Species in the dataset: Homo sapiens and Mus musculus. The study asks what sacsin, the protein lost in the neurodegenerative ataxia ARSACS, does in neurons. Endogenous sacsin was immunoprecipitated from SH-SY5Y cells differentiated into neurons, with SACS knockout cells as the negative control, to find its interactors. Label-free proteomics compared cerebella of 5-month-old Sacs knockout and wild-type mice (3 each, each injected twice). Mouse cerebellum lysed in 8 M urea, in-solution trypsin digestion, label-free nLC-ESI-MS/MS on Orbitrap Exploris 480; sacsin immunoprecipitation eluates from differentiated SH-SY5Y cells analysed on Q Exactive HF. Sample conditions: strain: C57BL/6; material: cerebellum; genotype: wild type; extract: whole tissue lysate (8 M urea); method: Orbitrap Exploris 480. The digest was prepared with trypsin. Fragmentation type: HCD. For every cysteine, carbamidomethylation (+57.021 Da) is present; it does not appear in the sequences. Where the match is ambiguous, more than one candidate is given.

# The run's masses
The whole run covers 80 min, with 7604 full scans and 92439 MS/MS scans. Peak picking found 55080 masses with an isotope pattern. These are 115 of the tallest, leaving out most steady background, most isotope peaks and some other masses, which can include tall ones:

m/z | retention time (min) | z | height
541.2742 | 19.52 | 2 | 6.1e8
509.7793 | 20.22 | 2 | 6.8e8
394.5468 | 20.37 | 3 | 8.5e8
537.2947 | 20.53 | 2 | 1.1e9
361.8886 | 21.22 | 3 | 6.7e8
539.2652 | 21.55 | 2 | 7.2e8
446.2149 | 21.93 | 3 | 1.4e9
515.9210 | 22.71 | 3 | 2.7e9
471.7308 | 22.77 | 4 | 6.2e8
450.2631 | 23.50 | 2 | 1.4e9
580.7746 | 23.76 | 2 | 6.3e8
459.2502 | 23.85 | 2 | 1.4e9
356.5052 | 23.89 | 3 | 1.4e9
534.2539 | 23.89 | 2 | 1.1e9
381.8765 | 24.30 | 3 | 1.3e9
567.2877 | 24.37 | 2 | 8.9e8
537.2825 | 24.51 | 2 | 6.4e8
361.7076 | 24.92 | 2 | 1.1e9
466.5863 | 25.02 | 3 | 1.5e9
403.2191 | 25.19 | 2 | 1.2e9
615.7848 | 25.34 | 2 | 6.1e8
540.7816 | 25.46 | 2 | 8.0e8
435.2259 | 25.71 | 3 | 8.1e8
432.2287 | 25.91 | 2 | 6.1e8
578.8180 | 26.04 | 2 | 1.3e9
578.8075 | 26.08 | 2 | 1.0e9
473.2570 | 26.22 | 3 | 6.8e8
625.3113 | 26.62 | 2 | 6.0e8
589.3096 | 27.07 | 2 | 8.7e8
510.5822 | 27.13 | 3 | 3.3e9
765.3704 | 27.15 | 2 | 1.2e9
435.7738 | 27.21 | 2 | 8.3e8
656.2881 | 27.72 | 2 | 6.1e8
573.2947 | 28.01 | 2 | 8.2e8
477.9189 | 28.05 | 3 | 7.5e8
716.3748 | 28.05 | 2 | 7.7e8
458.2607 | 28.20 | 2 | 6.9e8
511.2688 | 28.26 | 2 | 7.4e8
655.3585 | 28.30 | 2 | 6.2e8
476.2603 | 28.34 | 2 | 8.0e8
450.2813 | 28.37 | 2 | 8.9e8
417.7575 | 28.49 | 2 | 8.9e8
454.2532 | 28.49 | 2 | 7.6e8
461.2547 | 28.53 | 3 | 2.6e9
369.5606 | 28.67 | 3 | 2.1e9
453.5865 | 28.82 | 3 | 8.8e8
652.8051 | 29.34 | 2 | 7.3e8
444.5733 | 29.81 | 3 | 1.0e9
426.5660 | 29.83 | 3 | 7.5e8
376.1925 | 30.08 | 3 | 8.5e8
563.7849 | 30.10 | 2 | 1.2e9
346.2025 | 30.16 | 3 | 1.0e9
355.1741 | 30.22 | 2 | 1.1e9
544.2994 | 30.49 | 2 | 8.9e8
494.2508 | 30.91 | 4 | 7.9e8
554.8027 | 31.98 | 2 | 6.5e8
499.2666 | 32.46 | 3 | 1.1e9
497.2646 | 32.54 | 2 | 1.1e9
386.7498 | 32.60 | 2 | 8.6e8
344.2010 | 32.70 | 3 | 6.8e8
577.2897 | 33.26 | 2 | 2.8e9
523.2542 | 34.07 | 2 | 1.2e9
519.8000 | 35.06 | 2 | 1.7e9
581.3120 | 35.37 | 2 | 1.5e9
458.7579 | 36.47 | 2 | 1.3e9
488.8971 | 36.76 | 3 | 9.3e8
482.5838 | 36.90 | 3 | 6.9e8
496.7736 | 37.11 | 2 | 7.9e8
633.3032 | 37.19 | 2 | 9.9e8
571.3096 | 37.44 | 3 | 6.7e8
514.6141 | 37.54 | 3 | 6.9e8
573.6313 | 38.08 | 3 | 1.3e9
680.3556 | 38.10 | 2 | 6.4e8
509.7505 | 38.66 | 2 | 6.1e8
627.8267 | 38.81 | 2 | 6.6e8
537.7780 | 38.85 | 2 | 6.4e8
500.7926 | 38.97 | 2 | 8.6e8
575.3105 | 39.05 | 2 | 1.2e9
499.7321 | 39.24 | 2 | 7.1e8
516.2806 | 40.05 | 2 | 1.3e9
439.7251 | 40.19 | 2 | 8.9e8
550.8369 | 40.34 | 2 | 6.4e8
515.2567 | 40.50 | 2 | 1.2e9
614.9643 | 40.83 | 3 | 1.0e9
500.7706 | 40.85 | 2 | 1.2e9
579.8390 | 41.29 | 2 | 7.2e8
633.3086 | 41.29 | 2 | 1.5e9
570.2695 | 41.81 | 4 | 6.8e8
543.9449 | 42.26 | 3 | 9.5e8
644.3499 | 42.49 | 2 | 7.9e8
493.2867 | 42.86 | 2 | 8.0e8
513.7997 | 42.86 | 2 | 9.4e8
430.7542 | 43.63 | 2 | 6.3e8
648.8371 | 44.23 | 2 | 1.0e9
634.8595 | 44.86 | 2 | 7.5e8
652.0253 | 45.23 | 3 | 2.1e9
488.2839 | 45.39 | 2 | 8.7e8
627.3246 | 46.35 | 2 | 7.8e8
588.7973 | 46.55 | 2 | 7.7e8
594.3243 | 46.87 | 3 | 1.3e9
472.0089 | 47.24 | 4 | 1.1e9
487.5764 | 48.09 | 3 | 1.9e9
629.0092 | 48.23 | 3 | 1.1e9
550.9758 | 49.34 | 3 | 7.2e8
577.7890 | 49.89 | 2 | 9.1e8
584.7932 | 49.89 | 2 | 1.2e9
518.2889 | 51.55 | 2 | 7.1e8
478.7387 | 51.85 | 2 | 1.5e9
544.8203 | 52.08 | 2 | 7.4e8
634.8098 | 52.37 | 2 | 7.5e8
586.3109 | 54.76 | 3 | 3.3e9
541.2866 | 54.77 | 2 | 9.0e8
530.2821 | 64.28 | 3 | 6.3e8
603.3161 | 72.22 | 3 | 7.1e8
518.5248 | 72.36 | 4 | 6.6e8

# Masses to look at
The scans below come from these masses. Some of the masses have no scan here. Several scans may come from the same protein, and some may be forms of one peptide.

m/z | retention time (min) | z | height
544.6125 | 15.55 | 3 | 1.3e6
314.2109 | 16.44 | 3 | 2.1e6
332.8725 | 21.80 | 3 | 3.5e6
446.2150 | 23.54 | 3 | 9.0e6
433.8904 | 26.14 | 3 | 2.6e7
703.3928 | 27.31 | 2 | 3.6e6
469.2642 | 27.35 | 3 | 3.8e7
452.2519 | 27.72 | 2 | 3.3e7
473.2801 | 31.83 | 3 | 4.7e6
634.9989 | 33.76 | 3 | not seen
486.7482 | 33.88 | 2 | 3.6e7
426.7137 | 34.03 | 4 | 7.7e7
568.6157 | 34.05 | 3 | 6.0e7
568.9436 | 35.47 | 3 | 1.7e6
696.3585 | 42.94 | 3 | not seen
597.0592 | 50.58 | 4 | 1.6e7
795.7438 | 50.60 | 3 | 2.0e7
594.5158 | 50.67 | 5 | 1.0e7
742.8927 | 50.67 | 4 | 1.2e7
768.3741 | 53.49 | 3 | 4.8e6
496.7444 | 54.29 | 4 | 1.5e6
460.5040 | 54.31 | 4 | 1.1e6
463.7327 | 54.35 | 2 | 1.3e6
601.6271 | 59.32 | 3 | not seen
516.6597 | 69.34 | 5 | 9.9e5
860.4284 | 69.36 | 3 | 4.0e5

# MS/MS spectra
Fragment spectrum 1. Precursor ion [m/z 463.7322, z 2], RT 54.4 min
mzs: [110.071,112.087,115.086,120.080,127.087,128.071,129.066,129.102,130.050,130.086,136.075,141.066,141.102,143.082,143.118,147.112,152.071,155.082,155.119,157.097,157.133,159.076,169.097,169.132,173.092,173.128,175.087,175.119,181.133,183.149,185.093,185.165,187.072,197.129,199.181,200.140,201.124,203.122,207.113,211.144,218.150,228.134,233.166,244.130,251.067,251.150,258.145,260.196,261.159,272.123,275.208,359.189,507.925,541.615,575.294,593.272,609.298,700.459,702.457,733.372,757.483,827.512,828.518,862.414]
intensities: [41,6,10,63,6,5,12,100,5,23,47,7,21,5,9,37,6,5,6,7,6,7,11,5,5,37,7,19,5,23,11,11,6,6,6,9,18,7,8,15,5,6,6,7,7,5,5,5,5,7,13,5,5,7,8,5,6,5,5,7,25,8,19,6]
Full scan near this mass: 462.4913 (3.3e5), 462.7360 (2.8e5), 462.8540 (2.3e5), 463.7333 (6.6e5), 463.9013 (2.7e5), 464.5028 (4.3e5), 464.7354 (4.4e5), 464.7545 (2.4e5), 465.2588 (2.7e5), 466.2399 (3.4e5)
Labelled peaks: none
Ranked matches: unknown

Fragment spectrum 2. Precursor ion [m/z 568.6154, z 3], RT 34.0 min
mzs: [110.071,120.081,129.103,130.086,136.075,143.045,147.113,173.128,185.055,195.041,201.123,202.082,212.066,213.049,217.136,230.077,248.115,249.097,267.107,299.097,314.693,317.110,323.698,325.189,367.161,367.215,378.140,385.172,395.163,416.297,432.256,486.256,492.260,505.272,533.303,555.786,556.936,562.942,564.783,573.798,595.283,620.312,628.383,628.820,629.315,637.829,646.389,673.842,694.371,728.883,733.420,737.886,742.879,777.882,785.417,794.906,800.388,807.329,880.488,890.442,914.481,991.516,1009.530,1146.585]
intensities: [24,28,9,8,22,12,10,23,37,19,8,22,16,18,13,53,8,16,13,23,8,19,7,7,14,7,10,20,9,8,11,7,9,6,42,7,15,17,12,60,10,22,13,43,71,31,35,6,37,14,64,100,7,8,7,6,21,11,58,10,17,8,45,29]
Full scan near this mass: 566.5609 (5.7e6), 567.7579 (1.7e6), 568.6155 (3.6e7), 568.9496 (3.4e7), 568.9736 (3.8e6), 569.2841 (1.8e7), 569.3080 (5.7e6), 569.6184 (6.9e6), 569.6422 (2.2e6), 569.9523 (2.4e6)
Labelled peaks: y1 at 147.113, y3 at 432.256, y4 at 533.303, y5 at 646.389, y5(2+) at 323.698, y6 at 733.420, y6(2+) at 367.215, y7 at 880.488, y8 at 1009.530, y8(2+) at 505.272, y9 at 1146.585, y9(2+) at 573.798, y10(2+) at 637.829, y11(2+) at 694.371, y12(2+) at 737.886, y12(3+) at 492.260, y13(2+) at 794.906, b2 at 230.077, b3 at 317.110, y1-18 at 129.103, y1-17 at 130.086, y5-18 at 628.383, y5-18(2+) at 314.693, y8-18 at 991.516, y10-18(2+) at 628.820, y10-17(2+) at 629.315, y12-18(2+) at 728.883, b2-18 at 212.066, b2-17 at 213.049, b3-18 at 299.097, b7-17 at 807.329, a2 at 202.082, prec-17(3+) at 562.942, int(SI-28) at 173.128, int(SI) at 201.123, int(HE-18) at 249.097, int(HE) at 267.107, immonium H at 110.071, immonium F at 120.081
Ranked matches: {"DNSIQHEFSLTREK": "confident, 99%"}
From: Thy-1 membrane glycoprotein (Thy1, P01831)

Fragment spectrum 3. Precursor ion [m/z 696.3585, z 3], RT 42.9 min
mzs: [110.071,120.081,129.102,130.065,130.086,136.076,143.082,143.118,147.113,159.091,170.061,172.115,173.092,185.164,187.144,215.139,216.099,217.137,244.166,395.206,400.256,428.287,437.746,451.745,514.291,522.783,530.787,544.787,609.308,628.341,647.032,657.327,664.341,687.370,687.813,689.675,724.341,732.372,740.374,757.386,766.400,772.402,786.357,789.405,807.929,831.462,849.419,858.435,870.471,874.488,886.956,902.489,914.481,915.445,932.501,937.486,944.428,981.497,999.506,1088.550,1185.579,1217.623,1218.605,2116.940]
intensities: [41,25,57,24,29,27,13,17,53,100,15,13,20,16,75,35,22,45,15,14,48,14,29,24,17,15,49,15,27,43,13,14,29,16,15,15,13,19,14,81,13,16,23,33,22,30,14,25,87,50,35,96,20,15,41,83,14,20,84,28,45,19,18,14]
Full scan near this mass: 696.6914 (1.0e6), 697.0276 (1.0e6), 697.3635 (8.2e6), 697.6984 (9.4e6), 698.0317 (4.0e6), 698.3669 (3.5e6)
Labelled peaks: y1 at 147.113, y4 at 400.256, y5 at 514.291, y6 at 628.341, y7 at 757.386, y8 at 870.471, y9 at 999.506, y10 at 1185.579, b6 at 732.372, b7 at 789.405, b7(2+) at 395.206, b8 at 902.489, b8(2+) at 451.745, b9 at 1088.550, b9(2+) at 544.787, b10 at 1217.623, b10(2+) at 609.308, y1-18 at 129.102, y1-17 at 130.086, y9-18 at 981.497, b11-17(2+) at 657.327, a8 at 874.488, immonium F at 120.081, immonium W at 159.091
Ranked matches: {"RKGFNEGLWEIENNPGVK": "confident, 99%"}
From: Hepatoma-derived growth factor-related protein 3 (Hdgfl3, Q9JMG7)

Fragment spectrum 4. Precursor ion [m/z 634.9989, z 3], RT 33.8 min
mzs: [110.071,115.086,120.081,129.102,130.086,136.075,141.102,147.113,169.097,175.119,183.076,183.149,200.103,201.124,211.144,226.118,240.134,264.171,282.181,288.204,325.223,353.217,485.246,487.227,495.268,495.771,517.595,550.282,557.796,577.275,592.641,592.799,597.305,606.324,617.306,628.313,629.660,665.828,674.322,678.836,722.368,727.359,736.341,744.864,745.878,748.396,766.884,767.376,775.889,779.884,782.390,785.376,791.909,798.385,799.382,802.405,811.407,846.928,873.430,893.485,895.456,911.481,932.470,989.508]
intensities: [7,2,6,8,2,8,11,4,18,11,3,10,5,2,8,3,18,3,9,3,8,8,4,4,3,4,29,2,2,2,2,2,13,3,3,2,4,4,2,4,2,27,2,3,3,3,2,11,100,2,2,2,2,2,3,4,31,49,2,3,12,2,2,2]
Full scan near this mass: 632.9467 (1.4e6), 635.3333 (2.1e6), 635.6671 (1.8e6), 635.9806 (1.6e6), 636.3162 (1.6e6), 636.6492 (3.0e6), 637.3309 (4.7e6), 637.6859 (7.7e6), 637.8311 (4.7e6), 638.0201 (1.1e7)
Labelled peaks: y1 at 175.119, y4 at 577.275, y5 at 674.322, y9(2+) at 592.799, y10(2+) at 628.313, y11(2+) at 678.836, y12(2+) at 727.359, y13(2+) at 775.889, y14(2+) at 811.407, y15(2+) at 846.928, y16(2+) at 895.456, y16(3+) at 597.305, b2 at 211.144, b3 at 282.181, b4 at 353.217, y13-18(2+) at 766.884, y13-17(2+) at 767.376, y14-18(2+) at 802.405, b3-18 at 264.171, b12-18(2+) at 606.324, b15-17(2+) at 791.909, a2 at 183.149, a4 at 325.223, int(PA-28) at 141.102, int(PA) at 169.097, int(QP) at 226.118, int(PAA) at 240.134
Ranked matches: {"LPAAPPTAPERQPSWER": "confident, 99%"}
From: Reticulon-4 (Rtn4, Q99P72)

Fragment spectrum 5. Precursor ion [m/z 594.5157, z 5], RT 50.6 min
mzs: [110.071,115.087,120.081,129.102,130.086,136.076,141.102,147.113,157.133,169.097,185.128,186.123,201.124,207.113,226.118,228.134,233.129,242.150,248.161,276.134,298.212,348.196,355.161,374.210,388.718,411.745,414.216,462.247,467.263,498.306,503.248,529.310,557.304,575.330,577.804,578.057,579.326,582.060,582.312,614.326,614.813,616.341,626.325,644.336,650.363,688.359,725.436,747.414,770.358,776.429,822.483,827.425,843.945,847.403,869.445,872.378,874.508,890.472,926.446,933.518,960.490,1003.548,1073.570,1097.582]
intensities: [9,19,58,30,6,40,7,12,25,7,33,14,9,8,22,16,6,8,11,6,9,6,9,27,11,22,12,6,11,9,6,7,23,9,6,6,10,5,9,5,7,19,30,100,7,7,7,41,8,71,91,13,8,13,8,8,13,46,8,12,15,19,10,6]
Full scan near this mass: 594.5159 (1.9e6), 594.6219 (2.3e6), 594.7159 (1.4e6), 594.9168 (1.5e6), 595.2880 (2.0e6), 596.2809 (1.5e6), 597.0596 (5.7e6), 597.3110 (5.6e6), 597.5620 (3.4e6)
Labelled peaks: y1 at 147.113, y2 at 248.161, y4 at 498.306, y6 at 725.436, y7 at 822.483, y7(2+) at 411.745, y14(2+) at 843.945, b5 at 557.304, b6 at 644.336, b8 at 869.445, y1-18 at 129.102, y1-17 at 130.086, y8-17 at 933.518, y8-17(2+) at 467.263, b6-18 at 626.325, a5 at 529.310, a6 at 616.341, int(GK) at 186.123, int(LS) at 201.124, int(PQ) at 226.118, int(NL) at 228.134, int(FQ) at 276.134, int(PQE) at 355.161, int(PYL) at 374.210, int(PNLH) at 462.247, int(PYLE) at 503.248, int(PNLHI) at 575.330, immonium H at 110.071, immonium F at 120.081, immonium Y at 136.076
Ranked matches: {"ERLSASPQEVGKPYLESFQPNLHITK": "probable, 90%"}
From: Reticulon-4 (Rtn4, Q99P72)

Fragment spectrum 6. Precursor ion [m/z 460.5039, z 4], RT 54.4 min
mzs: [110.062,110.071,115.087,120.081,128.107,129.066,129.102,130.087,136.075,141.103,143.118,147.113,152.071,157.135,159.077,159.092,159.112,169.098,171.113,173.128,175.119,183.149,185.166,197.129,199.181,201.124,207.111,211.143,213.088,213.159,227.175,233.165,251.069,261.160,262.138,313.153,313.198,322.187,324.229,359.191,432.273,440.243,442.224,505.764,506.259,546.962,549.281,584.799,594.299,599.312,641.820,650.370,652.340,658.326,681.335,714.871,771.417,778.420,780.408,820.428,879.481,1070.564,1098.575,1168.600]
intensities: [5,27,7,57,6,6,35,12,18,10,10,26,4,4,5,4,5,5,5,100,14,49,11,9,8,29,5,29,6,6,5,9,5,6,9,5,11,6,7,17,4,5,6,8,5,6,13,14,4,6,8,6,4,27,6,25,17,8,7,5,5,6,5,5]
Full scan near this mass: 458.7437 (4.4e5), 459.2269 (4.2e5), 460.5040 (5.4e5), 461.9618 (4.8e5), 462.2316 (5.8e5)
Labelled peaks: y1 at 147.113, y2 at 262.138, y3 at 359.191, y5 at 652.340, y6 at 780.408, y7 at 879.481, y7(2+) at 440.243, y8(2+) at 505.764, y9(2+) at 549.281, y10 at 1168.600, y10(2+) at 584.799, y11(2+) at 658.326, y12(2+) at 714.871, y13(2+) at 771.417, y14(3+) at 546.962, b2 at 201.124, y1-18 at 129.102, y1-17 at 130.087, a2 at 173.128, int(AS) at 159.077, int(PL-28) at 183.149, int(VP) at 197.129, int(LL-28) at 199.181, int(PL) at 211.143, int(PD) at 213.088, int(LL) at 227.175, int(LF-28) at 233.165, int(LF) at 261.160, int(PLL) at 324.229, immonium H at 110.071, immonium F at 120.081
Ranked matches: {"TVPLLFASMVQRHPDK": "confident, 99%"}
From: Long-chain fatty acid transport protein 4 (Slc27a4, Q91VE0)

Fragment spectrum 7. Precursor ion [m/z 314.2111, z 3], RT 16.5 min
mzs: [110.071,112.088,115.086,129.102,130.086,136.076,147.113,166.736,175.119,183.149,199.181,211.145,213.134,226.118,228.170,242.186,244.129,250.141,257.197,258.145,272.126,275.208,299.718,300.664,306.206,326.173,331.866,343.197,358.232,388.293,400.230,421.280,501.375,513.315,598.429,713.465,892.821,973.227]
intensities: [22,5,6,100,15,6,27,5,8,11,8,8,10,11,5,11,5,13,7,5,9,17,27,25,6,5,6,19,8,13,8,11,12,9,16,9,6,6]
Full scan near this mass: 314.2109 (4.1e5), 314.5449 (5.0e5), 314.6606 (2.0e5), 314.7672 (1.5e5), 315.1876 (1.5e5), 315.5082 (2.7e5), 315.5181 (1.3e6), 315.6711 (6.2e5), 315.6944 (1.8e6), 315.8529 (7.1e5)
Labelled peaks: y1 at 147.113, y2 at 275.208, y3 at 388.293, y4 at 501.375, y5 at 598.429, y5(2+) at 299.718, y7(2+) at 421.280, b2 at 228.170, b3 at 343.197, y1-18 at 129.102, y1-17 at 130.086, y2-18 at 257.197, b2-17 at 211.145, b3-17 at 326.173
Ranked matches: {"VKDPLIKK": "confident, 99%"}
From: Gamma-aminobutyric acid receptor subunit alpha-1 (Gabra1, P62812)

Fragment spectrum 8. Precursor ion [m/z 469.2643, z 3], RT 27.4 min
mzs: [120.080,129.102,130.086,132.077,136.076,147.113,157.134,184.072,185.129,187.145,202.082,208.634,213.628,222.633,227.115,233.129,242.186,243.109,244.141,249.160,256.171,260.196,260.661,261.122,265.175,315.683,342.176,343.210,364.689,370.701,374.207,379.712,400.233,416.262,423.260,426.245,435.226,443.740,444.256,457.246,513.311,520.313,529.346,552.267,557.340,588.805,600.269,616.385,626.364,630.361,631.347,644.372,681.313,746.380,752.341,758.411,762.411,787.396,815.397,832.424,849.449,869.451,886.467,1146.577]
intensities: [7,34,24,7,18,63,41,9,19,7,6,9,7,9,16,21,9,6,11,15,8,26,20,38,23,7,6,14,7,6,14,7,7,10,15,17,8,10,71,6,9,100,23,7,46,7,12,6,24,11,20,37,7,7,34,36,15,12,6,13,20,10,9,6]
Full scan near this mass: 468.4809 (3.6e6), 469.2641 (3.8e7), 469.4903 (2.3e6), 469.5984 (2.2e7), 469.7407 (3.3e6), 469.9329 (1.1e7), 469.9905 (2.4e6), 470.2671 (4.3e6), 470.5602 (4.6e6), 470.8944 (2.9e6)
Labelled peaks: y1 at 147.113, y2 at 260.196, y3 at 423.260, y4 at 520.313, y4(2+) at 260.661, y6 at 762.411, y7 at 849.449, b2 at 244.141, b3 at 343.210, b4 at 444.256, b4(2+) at 222.633, b5 at 557.340, b6 at 644.372, b7 at 758.411, b7(2+) at 379.712, b8 at 886.467, b8(2+) at 443.740, b10 at 1146.577, y1-18 at 129.102, y1-17 at 130.086, y2-18 at 242.186, y5-17 at 631.347, y7-17 at 832.424, b2-17 at 227.115, b4-18 at 426.245, b4-18(2+) at 213.628, b6-18 at 626.364, b7-18(2+) at 370.701, b8-17 at 869.451, b8-17(2+) at 435.226, a4 at 416.262, a5 at 529.346, int(SN-18) at 184.072, int(SN) at 202.082, int(PY-28) at 233.129, int(NQ) at 243.109, int(PY) at 261.122, int(PYI) at 374.207, immonium Y at 136.076
Ranked matches: {"SRVTLSNQPYIK": "confident, 99%"}
From: Thy-1 membrane glycoprotein (Thy1, P01831)

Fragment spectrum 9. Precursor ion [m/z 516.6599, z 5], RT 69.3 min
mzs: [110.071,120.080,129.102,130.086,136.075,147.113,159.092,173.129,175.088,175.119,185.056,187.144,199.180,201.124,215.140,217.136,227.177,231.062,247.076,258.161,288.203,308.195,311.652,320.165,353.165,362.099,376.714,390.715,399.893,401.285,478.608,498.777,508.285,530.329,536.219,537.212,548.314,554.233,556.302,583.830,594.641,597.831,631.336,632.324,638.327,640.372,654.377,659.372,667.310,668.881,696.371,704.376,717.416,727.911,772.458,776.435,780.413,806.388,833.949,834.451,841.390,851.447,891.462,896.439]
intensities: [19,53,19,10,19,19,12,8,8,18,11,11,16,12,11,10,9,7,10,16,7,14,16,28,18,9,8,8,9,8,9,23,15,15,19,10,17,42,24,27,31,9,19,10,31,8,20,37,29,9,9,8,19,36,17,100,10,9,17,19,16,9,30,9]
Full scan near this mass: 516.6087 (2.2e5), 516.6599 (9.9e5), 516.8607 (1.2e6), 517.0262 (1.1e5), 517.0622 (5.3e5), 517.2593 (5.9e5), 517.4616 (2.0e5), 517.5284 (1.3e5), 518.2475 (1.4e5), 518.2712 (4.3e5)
Labelled peaks: y1 at 175.119, y2 at 288.203, y3 at 401.285, y4 at 530.329, y5 at 659.372, y6 at 772.458, y9(2+) at 597.831, y10(2+) at 654.377, y11(2+) at 727.911, y12(2+) at 776.435, y13(2+) at 833.949, y13(3+) at 556.302, y14(2+) at 891.462, y14(3+) at 594.641, y15(3+) at 638.327, b5 at 554.233, b6 at 667.310, b5-18 at 536.219, b5-17 at 537.212, int(LL-28) at 199.180, int(LL) at 227.177, int(DD) at 231.062, int(MD) at 247.076, int(MDD) at 362.099, int(PFIREH) at 780.413, immonium H at 110.071, immonium F at 120.080, y13(2+) M+1 at 834.451
Ranked matches: {"TNHSNIMDDPFIREHIEELLR": "confident, 99%"}
From: COP9 signalosome complex subunit 2 (Cops2, P61202)

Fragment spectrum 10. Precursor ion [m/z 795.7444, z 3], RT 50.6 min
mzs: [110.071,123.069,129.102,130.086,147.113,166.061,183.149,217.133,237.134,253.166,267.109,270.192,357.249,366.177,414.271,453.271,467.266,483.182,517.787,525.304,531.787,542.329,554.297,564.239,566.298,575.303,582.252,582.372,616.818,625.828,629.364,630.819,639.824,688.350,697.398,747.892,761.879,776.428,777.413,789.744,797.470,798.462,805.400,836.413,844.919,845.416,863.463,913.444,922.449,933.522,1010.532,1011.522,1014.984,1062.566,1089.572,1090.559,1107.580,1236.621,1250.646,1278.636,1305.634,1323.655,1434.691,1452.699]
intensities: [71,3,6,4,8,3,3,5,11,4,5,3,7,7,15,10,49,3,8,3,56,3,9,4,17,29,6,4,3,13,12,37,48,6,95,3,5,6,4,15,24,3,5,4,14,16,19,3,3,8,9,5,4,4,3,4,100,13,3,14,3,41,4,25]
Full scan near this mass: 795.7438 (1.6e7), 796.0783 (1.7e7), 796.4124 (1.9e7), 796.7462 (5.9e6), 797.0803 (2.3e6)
Labelled peaks: y1 at 147.113, y3 at 357.249, y4 at 414.271, y5 at 542.329, y6 at 629.364, y7 at 776.428, y8 at 863.463, y9 at 1010.532, y10 at 1107.580, y10(2+) at 554.297, y11 at 1236.621, y12 at 1323.655, y13 at 1452.699, y15(2+) at 844.919, b2 at 270.192, b6 at 582.372, b7 at 697.398, b9 at 933.522, b9(2+) at 467.266, b10 at 1062.566, b10(2+) at 531.787, b11(2+) at 575.303, b12 at 1278.636, b12(2+) at 639.824, b13(2+) at 688.350, b14(2+) at 761.879, b15(2+) at 805.400, b17(2+) at 922.449, b19(2+) at 1014.984, y1-18 at 129.102, y1-17 at 130.086, y5-17 at 525.304, y10-18 at 1089.572, y10-17 at 1090.559, y12-18 at 1305.634, y13-18 at 1434.691, b2-17 at 253.166, b11-18(2+) at 566.298, b12-18(2+) at 630.819, b17-18(2+) at 913.444, a12 at 1250.646, prec-18(3+) at 789.744, int(VH) at 237.134, int(HE) at 267.109, int(VHE) at 366.177, int(HESE) at 483.182, immonium H at 110.071, y15(2+) M+1 at 845.416
Ranked matches: {"IRGAALDVHESEPFSFSQGPLK": "confident, 99%"}
From: C-terminal-binding protein 1 (Ctbp1, O88712)

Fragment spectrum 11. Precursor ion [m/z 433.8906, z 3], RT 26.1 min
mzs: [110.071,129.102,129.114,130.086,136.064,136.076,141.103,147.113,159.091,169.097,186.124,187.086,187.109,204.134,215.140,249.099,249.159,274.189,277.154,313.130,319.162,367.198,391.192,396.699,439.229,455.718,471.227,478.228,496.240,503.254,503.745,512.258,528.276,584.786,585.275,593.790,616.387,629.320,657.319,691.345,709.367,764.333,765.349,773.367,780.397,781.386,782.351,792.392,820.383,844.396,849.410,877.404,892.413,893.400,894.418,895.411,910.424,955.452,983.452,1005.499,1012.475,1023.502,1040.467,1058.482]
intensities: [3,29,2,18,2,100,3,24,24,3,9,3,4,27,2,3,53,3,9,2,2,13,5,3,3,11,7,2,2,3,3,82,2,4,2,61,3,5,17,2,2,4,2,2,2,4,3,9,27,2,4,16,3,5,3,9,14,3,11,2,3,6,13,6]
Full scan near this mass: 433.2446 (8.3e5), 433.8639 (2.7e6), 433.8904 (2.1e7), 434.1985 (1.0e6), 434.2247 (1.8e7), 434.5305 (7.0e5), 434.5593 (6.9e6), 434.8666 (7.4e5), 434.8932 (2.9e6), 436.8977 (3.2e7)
Labelled peaks: y1 at 147.113, y2 at 204.134, y3 at 367.198, y4 at 496.240, y6 at 781.386, y6(2+) at 391.192, y7 at 910.424, y7(2+) at 455.718, y8 at 1023.502, y8(2+) at 512.258, y9(2+) at 593.790, b2 at 277.154, y1-18 at 129.102, y1-17 at 130.086, y2-18 at 186.124, y2-17 at 187.109, y4-18 at 478.228, y7-18 at 892.413, y7-17 at 893.400, y8-18 at 1005.499, y8-18(2+) at 503.254, y8-17(2+) at 503.745, y9-18(2+) at 584.786, y9-17(2+) at 585.275, a2 at 249.159, int(LERE) at 528.276, immonium R at 129.114, immonium Y at 136.076
Ranked matches: {"LYLEREEYGK": "confident, 99%"}
From: COP9 signalosome complex subunit 2 (Cops2, P61202)

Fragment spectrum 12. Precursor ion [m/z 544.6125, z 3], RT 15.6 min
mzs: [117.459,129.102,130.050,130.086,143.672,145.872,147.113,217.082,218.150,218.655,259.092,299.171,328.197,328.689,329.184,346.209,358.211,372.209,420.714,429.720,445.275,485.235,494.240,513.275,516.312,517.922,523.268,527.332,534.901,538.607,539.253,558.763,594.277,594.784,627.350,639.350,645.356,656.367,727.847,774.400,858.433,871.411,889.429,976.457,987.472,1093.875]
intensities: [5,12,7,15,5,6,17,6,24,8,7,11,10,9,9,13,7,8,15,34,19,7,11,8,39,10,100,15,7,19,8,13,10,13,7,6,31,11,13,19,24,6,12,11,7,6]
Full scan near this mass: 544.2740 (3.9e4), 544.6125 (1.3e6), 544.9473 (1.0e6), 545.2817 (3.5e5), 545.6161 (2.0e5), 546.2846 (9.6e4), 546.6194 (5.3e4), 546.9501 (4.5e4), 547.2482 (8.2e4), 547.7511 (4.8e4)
Labelled peaks: y1 at 147.113, y2 at 218.150, y3 at 346.209, y4 at 445.275, y5 at 516.312, y6 at 645.356, y7 at 774.400, y8 at 889.429, y9 at 976.457, b4 at 527.332, b5 at 656.367, b5(2+) at 328.689, b6(2+) at 372.209, b7 at 858.433, b7(2+) at 429.720, b8 at 987.472, b8(2+) at 494.240, b9(2+) at 558.763, b10(2+) at 594.277, y1-18 at 129.102, y1-17 at 130.086, y3-18 at 328.197, y3-17 at 329.184, y6-18 at 627.350, y8-18 at 871.411, b5-17 at 639.350, b7-18(2+) at 420.714, b8-18(2+) at 485.235, prec-18(3+) at 538.607, int(ES) at 217.082, int(EE) at 259.092, int(AVQ) at 299.171, b10(2+) M+1 at 594.784
Ranked matches: {"RKIEESDEEAVQAK": "confident, 99%"}
From: Lysine-specific demethylase 2A (Kdm2a, P59997)

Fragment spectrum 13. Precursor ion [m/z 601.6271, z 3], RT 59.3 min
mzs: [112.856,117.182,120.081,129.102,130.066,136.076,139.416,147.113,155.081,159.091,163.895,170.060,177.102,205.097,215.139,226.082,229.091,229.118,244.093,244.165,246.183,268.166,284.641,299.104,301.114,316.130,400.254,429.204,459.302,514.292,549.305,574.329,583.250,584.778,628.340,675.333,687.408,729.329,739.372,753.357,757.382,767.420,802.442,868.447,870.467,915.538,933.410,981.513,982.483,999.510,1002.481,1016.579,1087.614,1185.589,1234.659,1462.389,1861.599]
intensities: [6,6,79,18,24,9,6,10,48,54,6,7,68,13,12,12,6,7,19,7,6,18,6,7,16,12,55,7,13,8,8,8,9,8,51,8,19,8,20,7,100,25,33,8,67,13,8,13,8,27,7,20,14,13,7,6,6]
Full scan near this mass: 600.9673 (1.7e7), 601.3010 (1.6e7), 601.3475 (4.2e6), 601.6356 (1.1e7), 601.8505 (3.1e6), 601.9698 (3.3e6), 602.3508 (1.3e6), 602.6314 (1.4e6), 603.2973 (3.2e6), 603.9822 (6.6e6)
Against scan 3, the neutral mass is about 284.19 Da lighter. Shared peaks include scan 3's y1, y4, y5, y6, y7, y8, y9 and y10. Shifted by that mass: scan 3's b10 to 933.410 (b8 here).
Labelled peaks: y1 at 147.113, y2 at 246.183, y4 at 400.254, y5 at 514.292, y6 at 628.340, y7 at 757.382, y8 at 870.467, y9 at 999.510, y10 at 1185.589, b2 at 205.097, b8 at 933.410, y1-18 at 129.102, y7-18 at 739.372, y9-17 at 982.483, a2 at 177.102, int(PG) at 155.081, int(NE-18) at 226.082, int(NN) at 229.091, int(NE) at 244.093, int(NEG) at 301.114, int(WE) at 316.130, immonium F at 120.081, immonium W at 159.091
Ranked matches: {"GFNEGLWEIENNPGVK": "confident, 99%"}
From: Hepatoma-derived growth factor-related protein 3 (Hdgfl3, Q9JMG7)

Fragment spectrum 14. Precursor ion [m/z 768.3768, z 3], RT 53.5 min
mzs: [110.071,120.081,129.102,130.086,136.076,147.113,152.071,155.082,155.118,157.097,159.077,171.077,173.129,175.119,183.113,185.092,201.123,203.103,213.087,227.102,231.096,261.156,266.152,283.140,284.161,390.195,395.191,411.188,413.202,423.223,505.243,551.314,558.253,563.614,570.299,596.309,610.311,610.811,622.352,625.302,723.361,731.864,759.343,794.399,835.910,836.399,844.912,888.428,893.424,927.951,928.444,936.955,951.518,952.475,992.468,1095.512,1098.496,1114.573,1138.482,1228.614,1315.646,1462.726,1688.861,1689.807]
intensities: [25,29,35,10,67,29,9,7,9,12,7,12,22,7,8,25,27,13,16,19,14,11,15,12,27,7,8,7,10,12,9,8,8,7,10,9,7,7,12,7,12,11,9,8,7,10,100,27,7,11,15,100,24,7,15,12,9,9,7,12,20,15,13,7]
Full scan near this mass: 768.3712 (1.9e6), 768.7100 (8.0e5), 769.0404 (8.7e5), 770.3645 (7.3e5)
Labelled peaks: y1 at 147.113, y3 at 423.223, y4 at 551.314, y5 at 622.352, y8 at 951.518, y9 at 1114.573, y10 at 1228.614, y11 at 1315.646, y12 at 1462.726, y12(2+) at 731.864, y14(2+) at 844.912, y15(2+) at 888.428, y16(2+) at 936.955, y19(2+) at 1095.512, b2 at 201.123, y1-18 at 129.102, y1-17 at 130.086, y12-17(2+) at 723.361, y14-18(2+) at 835.910, y14-17(2+) at 836.399, y16-18(2+) at 927.951, y16-17(2+) at 928.444, y17-18(2+) at 992.468, b2-18 at 183.113, b3-18 at 284.161, b4-18 at 413.202, a2 at 173.129, int(PS-28) at 157.097, int(PS) at 185.092, int(TE-28) at 203.103, int(TE-18) at 213.087, int(EP) at 227.102, int(TE) at 231.096, int(EPSP) at 411.188, int(PSPEF) at 558.253, immonium F at 120.081, immonium Y at 136.076
Ranked matches: {"LSTEPSPEFSNYSEIAKFEK": "confident, 99%"}
From: Reticulon-4 (Rtn4, Q99P72)

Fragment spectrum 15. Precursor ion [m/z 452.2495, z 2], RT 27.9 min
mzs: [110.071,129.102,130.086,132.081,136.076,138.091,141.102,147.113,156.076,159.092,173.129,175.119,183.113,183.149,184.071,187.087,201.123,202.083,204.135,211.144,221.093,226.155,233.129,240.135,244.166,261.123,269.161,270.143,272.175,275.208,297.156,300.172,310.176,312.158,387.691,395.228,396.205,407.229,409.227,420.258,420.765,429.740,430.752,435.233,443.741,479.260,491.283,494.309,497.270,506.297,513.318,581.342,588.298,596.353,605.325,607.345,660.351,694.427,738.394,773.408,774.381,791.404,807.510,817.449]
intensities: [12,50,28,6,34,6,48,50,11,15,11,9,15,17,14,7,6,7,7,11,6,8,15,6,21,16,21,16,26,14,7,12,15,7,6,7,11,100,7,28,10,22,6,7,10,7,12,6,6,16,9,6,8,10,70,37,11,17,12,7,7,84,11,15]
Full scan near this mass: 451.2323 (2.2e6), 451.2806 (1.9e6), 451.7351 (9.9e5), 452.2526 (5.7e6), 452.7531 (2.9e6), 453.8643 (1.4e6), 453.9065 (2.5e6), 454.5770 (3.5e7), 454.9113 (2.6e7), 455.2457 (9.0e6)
Labelled peaks: y1 at 147.113, y2 at 310.176, y3 at 407.229, y4 at 506.297, y5 at 607.345, y7(2+) at 395.228, b2 at 184.071, b3 at 297.156, b5 at 497.270, y1-18 at 129.102, y1-17 at 130.086, b5-18 at 479.260, a2 at 156.076, a3 at 269.161, prec-17(2+) at 443.741, immonium Y at 136.076
Ranked matches: {"NS[-18.0106]ITVPYK": "likely, 70%", "NSIT[-18.0106]VPYK": "unlikely, 10%"}
From: Transcriptional activator protein Pur-alpha (Pura, P42669), if the peptide is right

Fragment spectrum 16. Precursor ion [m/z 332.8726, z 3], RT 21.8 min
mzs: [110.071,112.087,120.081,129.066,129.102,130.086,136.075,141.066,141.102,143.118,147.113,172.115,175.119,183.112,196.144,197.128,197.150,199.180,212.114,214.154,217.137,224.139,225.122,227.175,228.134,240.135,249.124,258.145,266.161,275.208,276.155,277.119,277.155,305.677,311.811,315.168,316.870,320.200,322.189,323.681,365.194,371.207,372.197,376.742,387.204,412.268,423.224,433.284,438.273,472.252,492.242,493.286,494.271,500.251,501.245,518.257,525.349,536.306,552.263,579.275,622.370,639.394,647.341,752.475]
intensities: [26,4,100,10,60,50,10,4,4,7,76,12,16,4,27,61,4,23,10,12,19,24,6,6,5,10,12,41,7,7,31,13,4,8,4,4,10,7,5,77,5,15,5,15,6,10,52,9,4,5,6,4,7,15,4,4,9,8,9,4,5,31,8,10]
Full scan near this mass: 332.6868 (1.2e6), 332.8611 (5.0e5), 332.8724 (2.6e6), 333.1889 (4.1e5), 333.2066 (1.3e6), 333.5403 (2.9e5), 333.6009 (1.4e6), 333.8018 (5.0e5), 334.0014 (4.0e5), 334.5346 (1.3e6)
Labelled peaks: y1 at 147.113, y2 at 275.208, y3 at 412.268, y4 at 525.349, y5 at 639.394, y5(2+) at 320.200, y6 at 752.475, y6(2+) at 376.742, y7(2+) at 433.284, b4 at 472.252, y1-18 at 129.102, y1-17 at 130.086, y5-17 at 622.370, a2 at 217.137, int(NLH) at 365.194, int(NLHK) at 493.286, immonium H at 110.071
Ranked matches: {"MLLNLHKK": "confident, 99%"}
From: 26S proteasome non-ATPase regulatory subunit 14 (Psmd14, O35593)

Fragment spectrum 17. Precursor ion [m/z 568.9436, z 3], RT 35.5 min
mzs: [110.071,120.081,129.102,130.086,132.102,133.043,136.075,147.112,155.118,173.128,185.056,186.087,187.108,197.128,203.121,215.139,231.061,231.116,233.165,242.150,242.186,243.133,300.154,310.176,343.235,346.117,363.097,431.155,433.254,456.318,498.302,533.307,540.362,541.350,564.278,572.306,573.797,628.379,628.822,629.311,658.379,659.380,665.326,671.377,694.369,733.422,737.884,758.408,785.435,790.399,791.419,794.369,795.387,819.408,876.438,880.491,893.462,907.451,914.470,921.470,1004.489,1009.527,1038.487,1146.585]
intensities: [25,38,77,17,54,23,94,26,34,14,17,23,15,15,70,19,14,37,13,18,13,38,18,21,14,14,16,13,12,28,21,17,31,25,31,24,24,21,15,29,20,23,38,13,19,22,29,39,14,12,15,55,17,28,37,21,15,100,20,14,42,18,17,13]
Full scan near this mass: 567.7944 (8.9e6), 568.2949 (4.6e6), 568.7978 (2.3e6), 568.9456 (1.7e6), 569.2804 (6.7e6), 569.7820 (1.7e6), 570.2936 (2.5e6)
Against scan 2, the neutral mass is about 0.98 Da heavier. Shared peaks include that scan's y4, y6, y7, y8, y9, y9(2+), y11(2+) and y12(2+). Moved by the same mass: that scan's b2 to 231.061.
Labelled peaks: y1 at 147.112, y4 at 533.307, y6 at 733.422, y7 at 880.491, y8 at 1009.527, y9 at 1146.585, y9(2+) at 573.797, y11(2+) at 694.369, y12(2+) at 737.884, b2 at 231.061, y1-18 at 129.102, y1-17 at 130.086, y5-18 at 628.379, y10-18(2+) at 628.822, y10-17(2+) at 629.311, immonium H at 110.071, immonium F at 120.081
Ranked matches: {"DN[+0.9840]SIQHEFSLTREK": "confident, 99%"}
From: Thy-1 membrane glycoprotein (Thy1, P01831)

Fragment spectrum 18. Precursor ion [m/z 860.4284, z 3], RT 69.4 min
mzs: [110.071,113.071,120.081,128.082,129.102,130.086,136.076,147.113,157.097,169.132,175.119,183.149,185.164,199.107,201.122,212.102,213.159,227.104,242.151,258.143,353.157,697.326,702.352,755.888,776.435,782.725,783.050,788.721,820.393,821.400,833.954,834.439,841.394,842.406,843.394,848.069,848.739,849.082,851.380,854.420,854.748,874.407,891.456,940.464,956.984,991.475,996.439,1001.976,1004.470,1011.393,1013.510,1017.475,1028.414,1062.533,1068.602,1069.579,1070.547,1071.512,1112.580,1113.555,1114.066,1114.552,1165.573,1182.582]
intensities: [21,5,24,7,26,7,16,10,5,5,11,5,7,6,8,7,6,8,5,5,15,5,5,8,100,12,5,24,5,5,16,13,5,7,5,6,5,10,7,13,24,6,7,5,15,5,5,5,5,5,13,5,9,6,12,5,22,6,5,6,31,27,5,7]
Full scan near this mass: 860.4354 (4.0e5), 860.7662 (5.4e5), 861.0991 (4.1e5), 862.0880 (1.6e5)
The same neutral mass as scan 9, at another charge and at about the same time. Recurring here: that scan's y1, y12(2+), y13(2+) and y14(2+).
Labelled peaks: y1 at 175.119, y12(2+) at 776.435, y13(2+) at 833.954, y14(2+) at 891.456, y15(2+) at 956.984, y16(2+) at 1013.510, y17(2+) at 1070.547, y18(2+) at 1114.066, y19(2+) at 1182.582, b3 at 353.157, b9 at 1028.414, b9-17 at 1011.393, prec-18(3+) at 854.420, prec-17(3+) at 854.748, immonium H at 110.071, immonium F at 120.081
Ranked matches: {"TNHSNIMDDPFIREHIEELLR": "probable, 90%"}
From: COP9 signalosome complex subunit 2 (Cops2, P61202)

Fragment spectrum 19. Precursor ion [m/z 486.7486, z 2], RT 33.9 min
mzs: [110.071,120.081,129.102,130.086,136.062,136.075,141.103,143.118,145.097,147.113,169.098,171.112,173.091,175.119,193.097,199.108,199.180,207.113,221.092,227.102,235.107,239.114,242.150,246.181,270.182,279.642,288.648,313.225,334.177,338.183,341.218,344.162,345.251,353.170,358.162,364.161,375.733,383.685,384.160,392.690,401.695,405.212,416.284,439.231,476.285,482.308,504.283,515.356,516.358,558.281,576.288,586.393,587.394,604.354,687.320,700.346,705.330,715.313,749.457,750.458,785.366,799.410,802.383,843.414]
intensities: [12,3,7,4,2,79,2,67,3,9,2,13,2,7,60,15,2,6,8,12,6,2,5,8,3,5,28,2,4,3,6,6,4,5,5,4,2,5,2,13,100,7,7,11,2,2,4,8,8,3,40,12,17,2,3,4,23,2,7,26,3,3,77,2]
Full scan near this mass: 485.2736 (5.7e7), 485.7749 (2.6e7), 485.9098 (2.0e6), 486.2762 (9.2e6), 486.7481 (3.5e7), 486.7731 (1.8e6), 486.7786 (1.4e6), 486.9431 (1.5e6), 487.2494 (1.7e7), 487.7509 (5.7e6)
Labelled peaks: y1 at 175.119, y2 at 338.183, y3 at 439.231, y4 at 576.288, y4(2+) at 288.648, y5 at 705.330, y5(2+) at 353.170, y6 at 802.383, y6(2+) at 401.695, b2 at 171.112, y4-18 at 558.281, y4-18(2+) at 279.642, y5-18 at 687.320, y5-18(2+) at 344.162, y6-18(2+) at 392.690, a2 at 143.118, int(PE-28) at 199.108, int(PE) at 227.102, int(HT) at 239.114, int(PEH) at 364.161, immonium H at 110.071, immonium Y at 136.075
Ranked matches: {"GIPEHTYR": "confident, 99%"}
From: Thy-1 membrane glycoprotein (Thy1, P01831)

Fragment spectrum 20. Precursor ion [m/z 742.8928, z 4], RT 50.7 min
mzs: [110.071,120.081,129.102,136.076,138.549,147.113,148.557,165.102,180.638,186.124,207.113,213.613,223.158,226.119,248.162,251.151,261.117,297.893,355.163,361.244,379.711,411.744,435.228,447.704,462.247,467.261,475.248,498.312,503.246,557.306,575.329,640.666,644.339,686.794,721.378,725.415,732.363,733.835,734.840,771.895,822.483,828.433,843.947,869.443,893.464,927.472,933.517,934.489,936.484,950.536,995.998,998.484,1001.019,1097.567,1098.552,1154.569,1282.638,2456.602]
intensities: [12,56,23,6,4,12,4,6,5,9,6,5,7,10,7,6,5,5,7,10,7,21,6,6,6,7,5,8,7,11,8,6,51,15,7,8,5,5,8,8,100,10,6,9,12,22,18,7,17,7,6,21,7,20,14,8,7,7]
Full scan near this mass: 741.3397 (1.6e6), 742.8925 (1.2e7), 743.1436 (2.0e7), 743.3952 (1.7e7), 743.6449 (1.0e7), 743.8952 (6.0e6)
Same neutral mass as scan 5, in a different charge state and at about the same time. Shared peaks include scan 5's b6, b8, y1, y2, y4, y7, y7(2+) and y14(2+).
Labelled peaks: y1 at 147.113, y2 at 248.162, y3 at 361.244, y4 at 498.312, y7 at 822.483, y7(2+) at 411.744, y8 at 950.536, y14(2+) at 843.947, b5 at 557.306, b6 at 644.339, b8 at 869.443, b8(2+) at 435.228, b9 at 998.484, b10 at 1097.567, b11 at 1154.569, b14(2+) at 771.895, b15(2+) at 828.433, b17(2+) at 936.484, y1-18 at 129.102, y8-17 at 933.517, y8-17(2+) at 467.261, b17-18(2+) at 927.472, b18-18(2+) at 1001.019, int(GK) at 186.124, int(PQ) at 226.119, int(LH) at 251.151, int(PQE) at 355.163, int(PNLH) at 462.247, int(PYLE) at 503.246, int(PNLHI) at 575.329, immonium H at 110.071, immonium F at 120.081, immonium Y at 136.076
Ranked matches: {"ERLSASPQEVGKPYLESFQPNLHITK": "confident, 99%"}
From: Reticulon-4 (Rtn4, Q99P72)

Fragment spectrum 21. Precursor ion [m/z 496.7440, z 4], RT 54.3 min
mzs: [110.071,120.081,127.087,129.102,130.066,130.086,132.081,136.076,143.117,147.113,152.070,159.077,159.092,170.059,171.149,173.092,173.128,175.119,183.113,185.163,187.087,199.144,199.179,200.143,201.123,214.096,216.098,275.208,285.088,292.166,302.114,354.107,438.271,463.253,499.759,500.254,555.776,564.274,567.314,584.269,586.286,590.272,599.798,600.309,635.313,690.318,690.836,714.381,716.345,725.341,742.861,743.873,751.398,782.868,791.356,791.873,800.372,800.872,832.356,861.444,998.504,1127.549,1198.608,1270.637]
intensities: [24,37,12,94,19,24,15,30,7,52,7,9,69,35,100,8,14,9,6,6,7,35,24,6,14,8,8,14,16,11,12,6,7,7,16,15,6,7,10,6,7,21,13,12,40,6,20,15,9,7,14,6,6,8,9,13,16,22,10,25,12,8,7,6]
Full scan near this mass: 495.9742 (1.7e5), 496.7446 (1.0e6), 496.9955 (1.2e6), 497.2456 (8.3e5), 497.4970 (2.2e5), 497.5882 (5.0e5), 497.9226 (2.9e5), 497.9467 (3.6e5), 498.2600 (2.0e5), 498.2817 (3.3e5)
Labelled peaks: y1 at 147.113, y2 at 275.208, y3 at 438.271, y4 at 567.314, y5 at 714.381, y6 at 861.444, y7 at 998.504, y7(2+) at 499.759, y8 at 1127.549, y8(2+) at 564.274, y9(2+) at 599.798, y10(2+) at 635.313, y12(2+) at 742.861, y13(2+) at 800.372, b2 at 199.144, b4 at 500.254, y1-18 at 129.102, y1-17 at 130.086, y11-17(2+) at 690.836, a2 at 171.149, int(SQ) at 216.098, int(YK) at 292.166, int(WD) at 302.114, immonium H at 110.071, immonium F at 120.081, immonium Y at 136.076, immonium W at 159.092, y13(2+) M+1 at 800.872
Ranked matches: {"VVWDSQAAEHFFEYKK": "confident, 99%"}
From: Chitinase domain-containing protein 1 (Chid1, Q922Q9)

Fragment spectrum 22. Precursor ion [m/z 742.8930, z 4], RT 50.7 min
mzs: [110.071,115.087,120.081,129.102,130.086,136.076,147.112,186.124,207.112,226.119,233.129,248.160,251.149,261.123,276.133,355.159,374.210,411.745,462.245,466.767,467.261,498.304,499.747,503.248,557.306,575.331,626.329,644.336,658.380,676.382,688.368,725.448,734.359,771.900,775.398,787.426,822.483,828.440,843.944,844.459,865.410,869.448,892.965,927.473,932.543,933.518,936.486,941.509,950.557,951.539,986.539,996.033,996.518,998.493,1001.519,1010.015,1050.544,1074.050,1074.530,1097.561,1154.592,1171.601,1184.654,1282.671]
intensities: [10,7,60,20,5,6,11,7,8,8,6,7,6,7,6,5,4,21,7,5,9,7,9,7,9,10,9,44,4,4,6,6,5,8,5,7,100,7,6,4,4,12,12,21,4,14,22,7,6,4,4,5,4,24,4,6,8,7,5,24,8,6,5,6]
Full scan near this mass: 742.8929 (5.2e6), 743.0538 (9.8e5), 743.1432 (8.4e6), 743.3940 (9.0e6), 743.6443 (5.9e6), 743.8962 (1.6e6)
Same neutral mass as scan 5, at another charge and at about the same time. Shared peaks include scan 5's b6, b8, y1, y2, y4, y7, y7(2+) and y14(2+).
Labelled peaks: y1 at 147.112, y2 at 248.160, y4 at 498.304, y7 at 822.483, y7(2+) at 411.745, y10 at 1184.654, y14(2+) at 843.944, b5 at 557.306, b6 at 644.336, b8 at 869.448, b9 at 998.493, b9(2+) at 499.747, b10 at 1097.561, b11 at 1154.592, b12 at 1282.671, b14(2+) at 771.900, b15(2+) at 828.440, b16(2+) at 892.965, b17(2+) at 936.486, b18(2+) at 1010.015, b19(2+) at 1074.050, y1-18 at 129.102, y1-17 at 130.086, y8-18 at 932.543, y8-17 at 933.518, y8-18(2+) at 466.767, y8-17(2+) at 467.261, b6-18 at 626.329, b17-18(2+) at 927.473, int(GK) at 186.124, int(PQ) at 226.119, int(PY-28) at 233.129, int(LH) at 251.149, int(PY) at 261.123, int(FQ) at 276.133, int(PQE) at 355.159, int(PYL) at 374.210, int(PNLH) at 462.245, int(PYLE) at 503.248, int(PNLHI) at 575.331, int(PNLHIT) at 676.382, immonium H at 110.071, immonium F at 120.081, immonium Y at 136.076
Ranked matches: {"ERLSASPQEVGKPYLESFQPNLHITK": "confident, 99%"}
From: Reticulon-4 (Rtn4, Q99P72)

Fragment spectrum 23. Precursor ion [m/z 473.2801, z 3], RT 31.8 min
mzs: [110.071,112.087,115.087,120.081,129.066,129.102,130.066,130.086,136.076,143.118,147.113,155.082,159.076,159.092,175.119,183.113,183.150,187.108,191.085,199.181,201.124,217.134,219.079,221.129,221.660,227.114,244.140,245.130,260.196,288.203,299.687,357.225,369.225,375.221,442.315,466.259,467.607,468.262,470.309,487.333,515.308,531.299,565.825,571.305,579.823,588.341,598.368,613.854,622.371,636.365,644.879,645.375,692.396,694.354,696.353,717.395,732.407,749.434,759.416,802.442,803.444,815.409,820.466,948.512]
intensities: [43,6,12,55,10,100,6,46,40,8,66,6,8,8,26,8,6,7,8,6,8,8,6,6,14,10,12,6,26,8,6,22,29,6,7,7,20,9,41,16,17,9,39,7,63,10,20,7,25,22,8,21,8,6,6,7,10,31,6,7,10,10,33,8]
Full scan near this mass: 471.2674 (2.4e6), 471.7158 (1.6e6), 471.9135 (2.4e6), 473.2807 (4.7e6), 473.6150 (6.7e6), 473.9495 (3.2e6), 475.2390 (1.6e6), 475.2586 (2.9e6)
Labelled peaks: y1 at 147.113, y2 at 260.196, y6 at 749.434, y6(2+) at 375.221, y7 at 820.466, b2 at 244.140, b3 at 357.225, b4 at 470.309, b5 at 598.368, b5(2+) at 299.687, b9(2+) at 515.308, b10(2+) at 579.823, b11(2+) at 636.365, y1-18 at 129.102, y1-17 at 130.086, y6-17 at 732.407, y7-17 at 803.444, y8-17(2+) at 466.259, b2-17 at 227.114, b10-17(2+) at 571.305, a4 at 442.315, prec-17(3+) at 467.607, int(AG) at 129.066, immonium R-17 at 112.087, immonium F at 120.081
Ranked matches: {"SRLLQAGFRELK": "confident, 99%"}
From: Aspartyl aminopeptidase (Dnpep, Q9Z2W0)

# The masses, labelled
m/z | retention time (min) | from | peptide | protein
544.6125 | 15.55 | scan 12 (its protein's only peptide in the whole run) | RKIEESDEEAVQAK | Kdm2a (rests on one peptide)
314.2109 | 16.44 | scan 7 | VKDPLIKK | Gabra1
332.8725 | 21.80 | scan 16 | MLLNLHKK | Psmd14
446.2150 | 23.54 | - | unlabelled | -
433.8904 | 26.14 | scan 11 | LYLEREEYGK | Cops2
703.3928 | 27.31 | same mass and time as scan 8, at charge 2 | SRVTLSNQPYIK | Thy1
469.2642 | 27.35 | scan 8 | SRVTLSNQPYIK | Thy1
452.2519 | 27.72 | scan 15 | NS[-18.0106]ITVPYK (uncertain) | Pura, if the peptide is right
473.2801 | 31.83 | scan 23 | SRLLQAGFRELK | Dnpep
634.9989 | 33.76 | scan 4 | LPAAPPTAPERQPSWER | Rtn4
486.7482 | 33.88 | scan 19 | GIPEHTYR | Thy1
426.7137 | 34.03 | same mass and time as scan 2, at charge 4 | DNSIQHEFSLTREK | Thy1
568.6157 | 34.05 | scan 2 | DNSIQHEFSLTREK | Thy1
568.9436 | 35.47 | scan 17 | DN[+0.9840]SIQHEFSLTREK | Thy1
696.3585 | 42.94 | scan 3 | RKGFNEGLWEIENNPGVK | Hdgfl3
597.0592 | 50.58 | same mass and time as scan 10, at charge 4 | IRGAALDVHESEPFSFSQGPLK | Ctbp1
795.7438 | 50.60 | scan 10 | IRGAALDVHESEPFSFSQGPLK | Ctbp1
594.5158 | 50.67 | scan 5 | ERLSASPQEVGKPYLESFQPNLHITK | Rtn4
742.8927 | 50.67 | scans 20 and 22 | ERLSASPQEVGKPYLESFQPNLHITK | Rtn4
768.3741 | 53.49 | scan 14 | LSTEPSPEFSNYSEIAKFEK | Rtn4
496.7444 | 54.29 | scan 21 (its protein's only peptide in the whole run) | VVWDSQAAEHFFEYKK | Chid1 (rests on one peptide)
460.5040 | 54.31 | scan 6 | TVPLLFASMVQRHPDK | Slc27a4
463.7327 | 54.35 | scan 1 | unlabelled | -
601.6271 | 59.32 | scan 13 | GFNEGLWEIENNPGVK | Hdgfl3
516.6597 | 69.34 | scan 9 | TNHSNIMDDPFIREHIEELLR | Cops2
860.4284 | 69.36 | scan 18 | TNHSNIMDDPFIREHIEELLR | Cops2

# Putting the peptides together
- Scans 2, 8, 17 and 19: 3 peptides of Thy-1 membrane glycoprotein (Thy1, P01831). These scans cover residues 46-59 and 69-88 of its 162 residues.
- Scans 3 and 13: 2 peptides of Hepatoma-derived growth factor-related protein 3 (Hdgfl3, Q9JMG7). These scans cover residues 78-95 of its 202 residues.
- Scans 4, 5, 14, 20 and 22: 3 peptides of Reticulon-4 (Rtn4, Q99P72). These scans cover residues 92-108, 685-704 and 763-788 of its 1162 residues.
- Scans 9, 11 and 18: 2 peptides of COP9 signalosome complex subunit 2 (Cops2, P61202). These scans cover residues 158-167 and 332-352 of its 443 residues.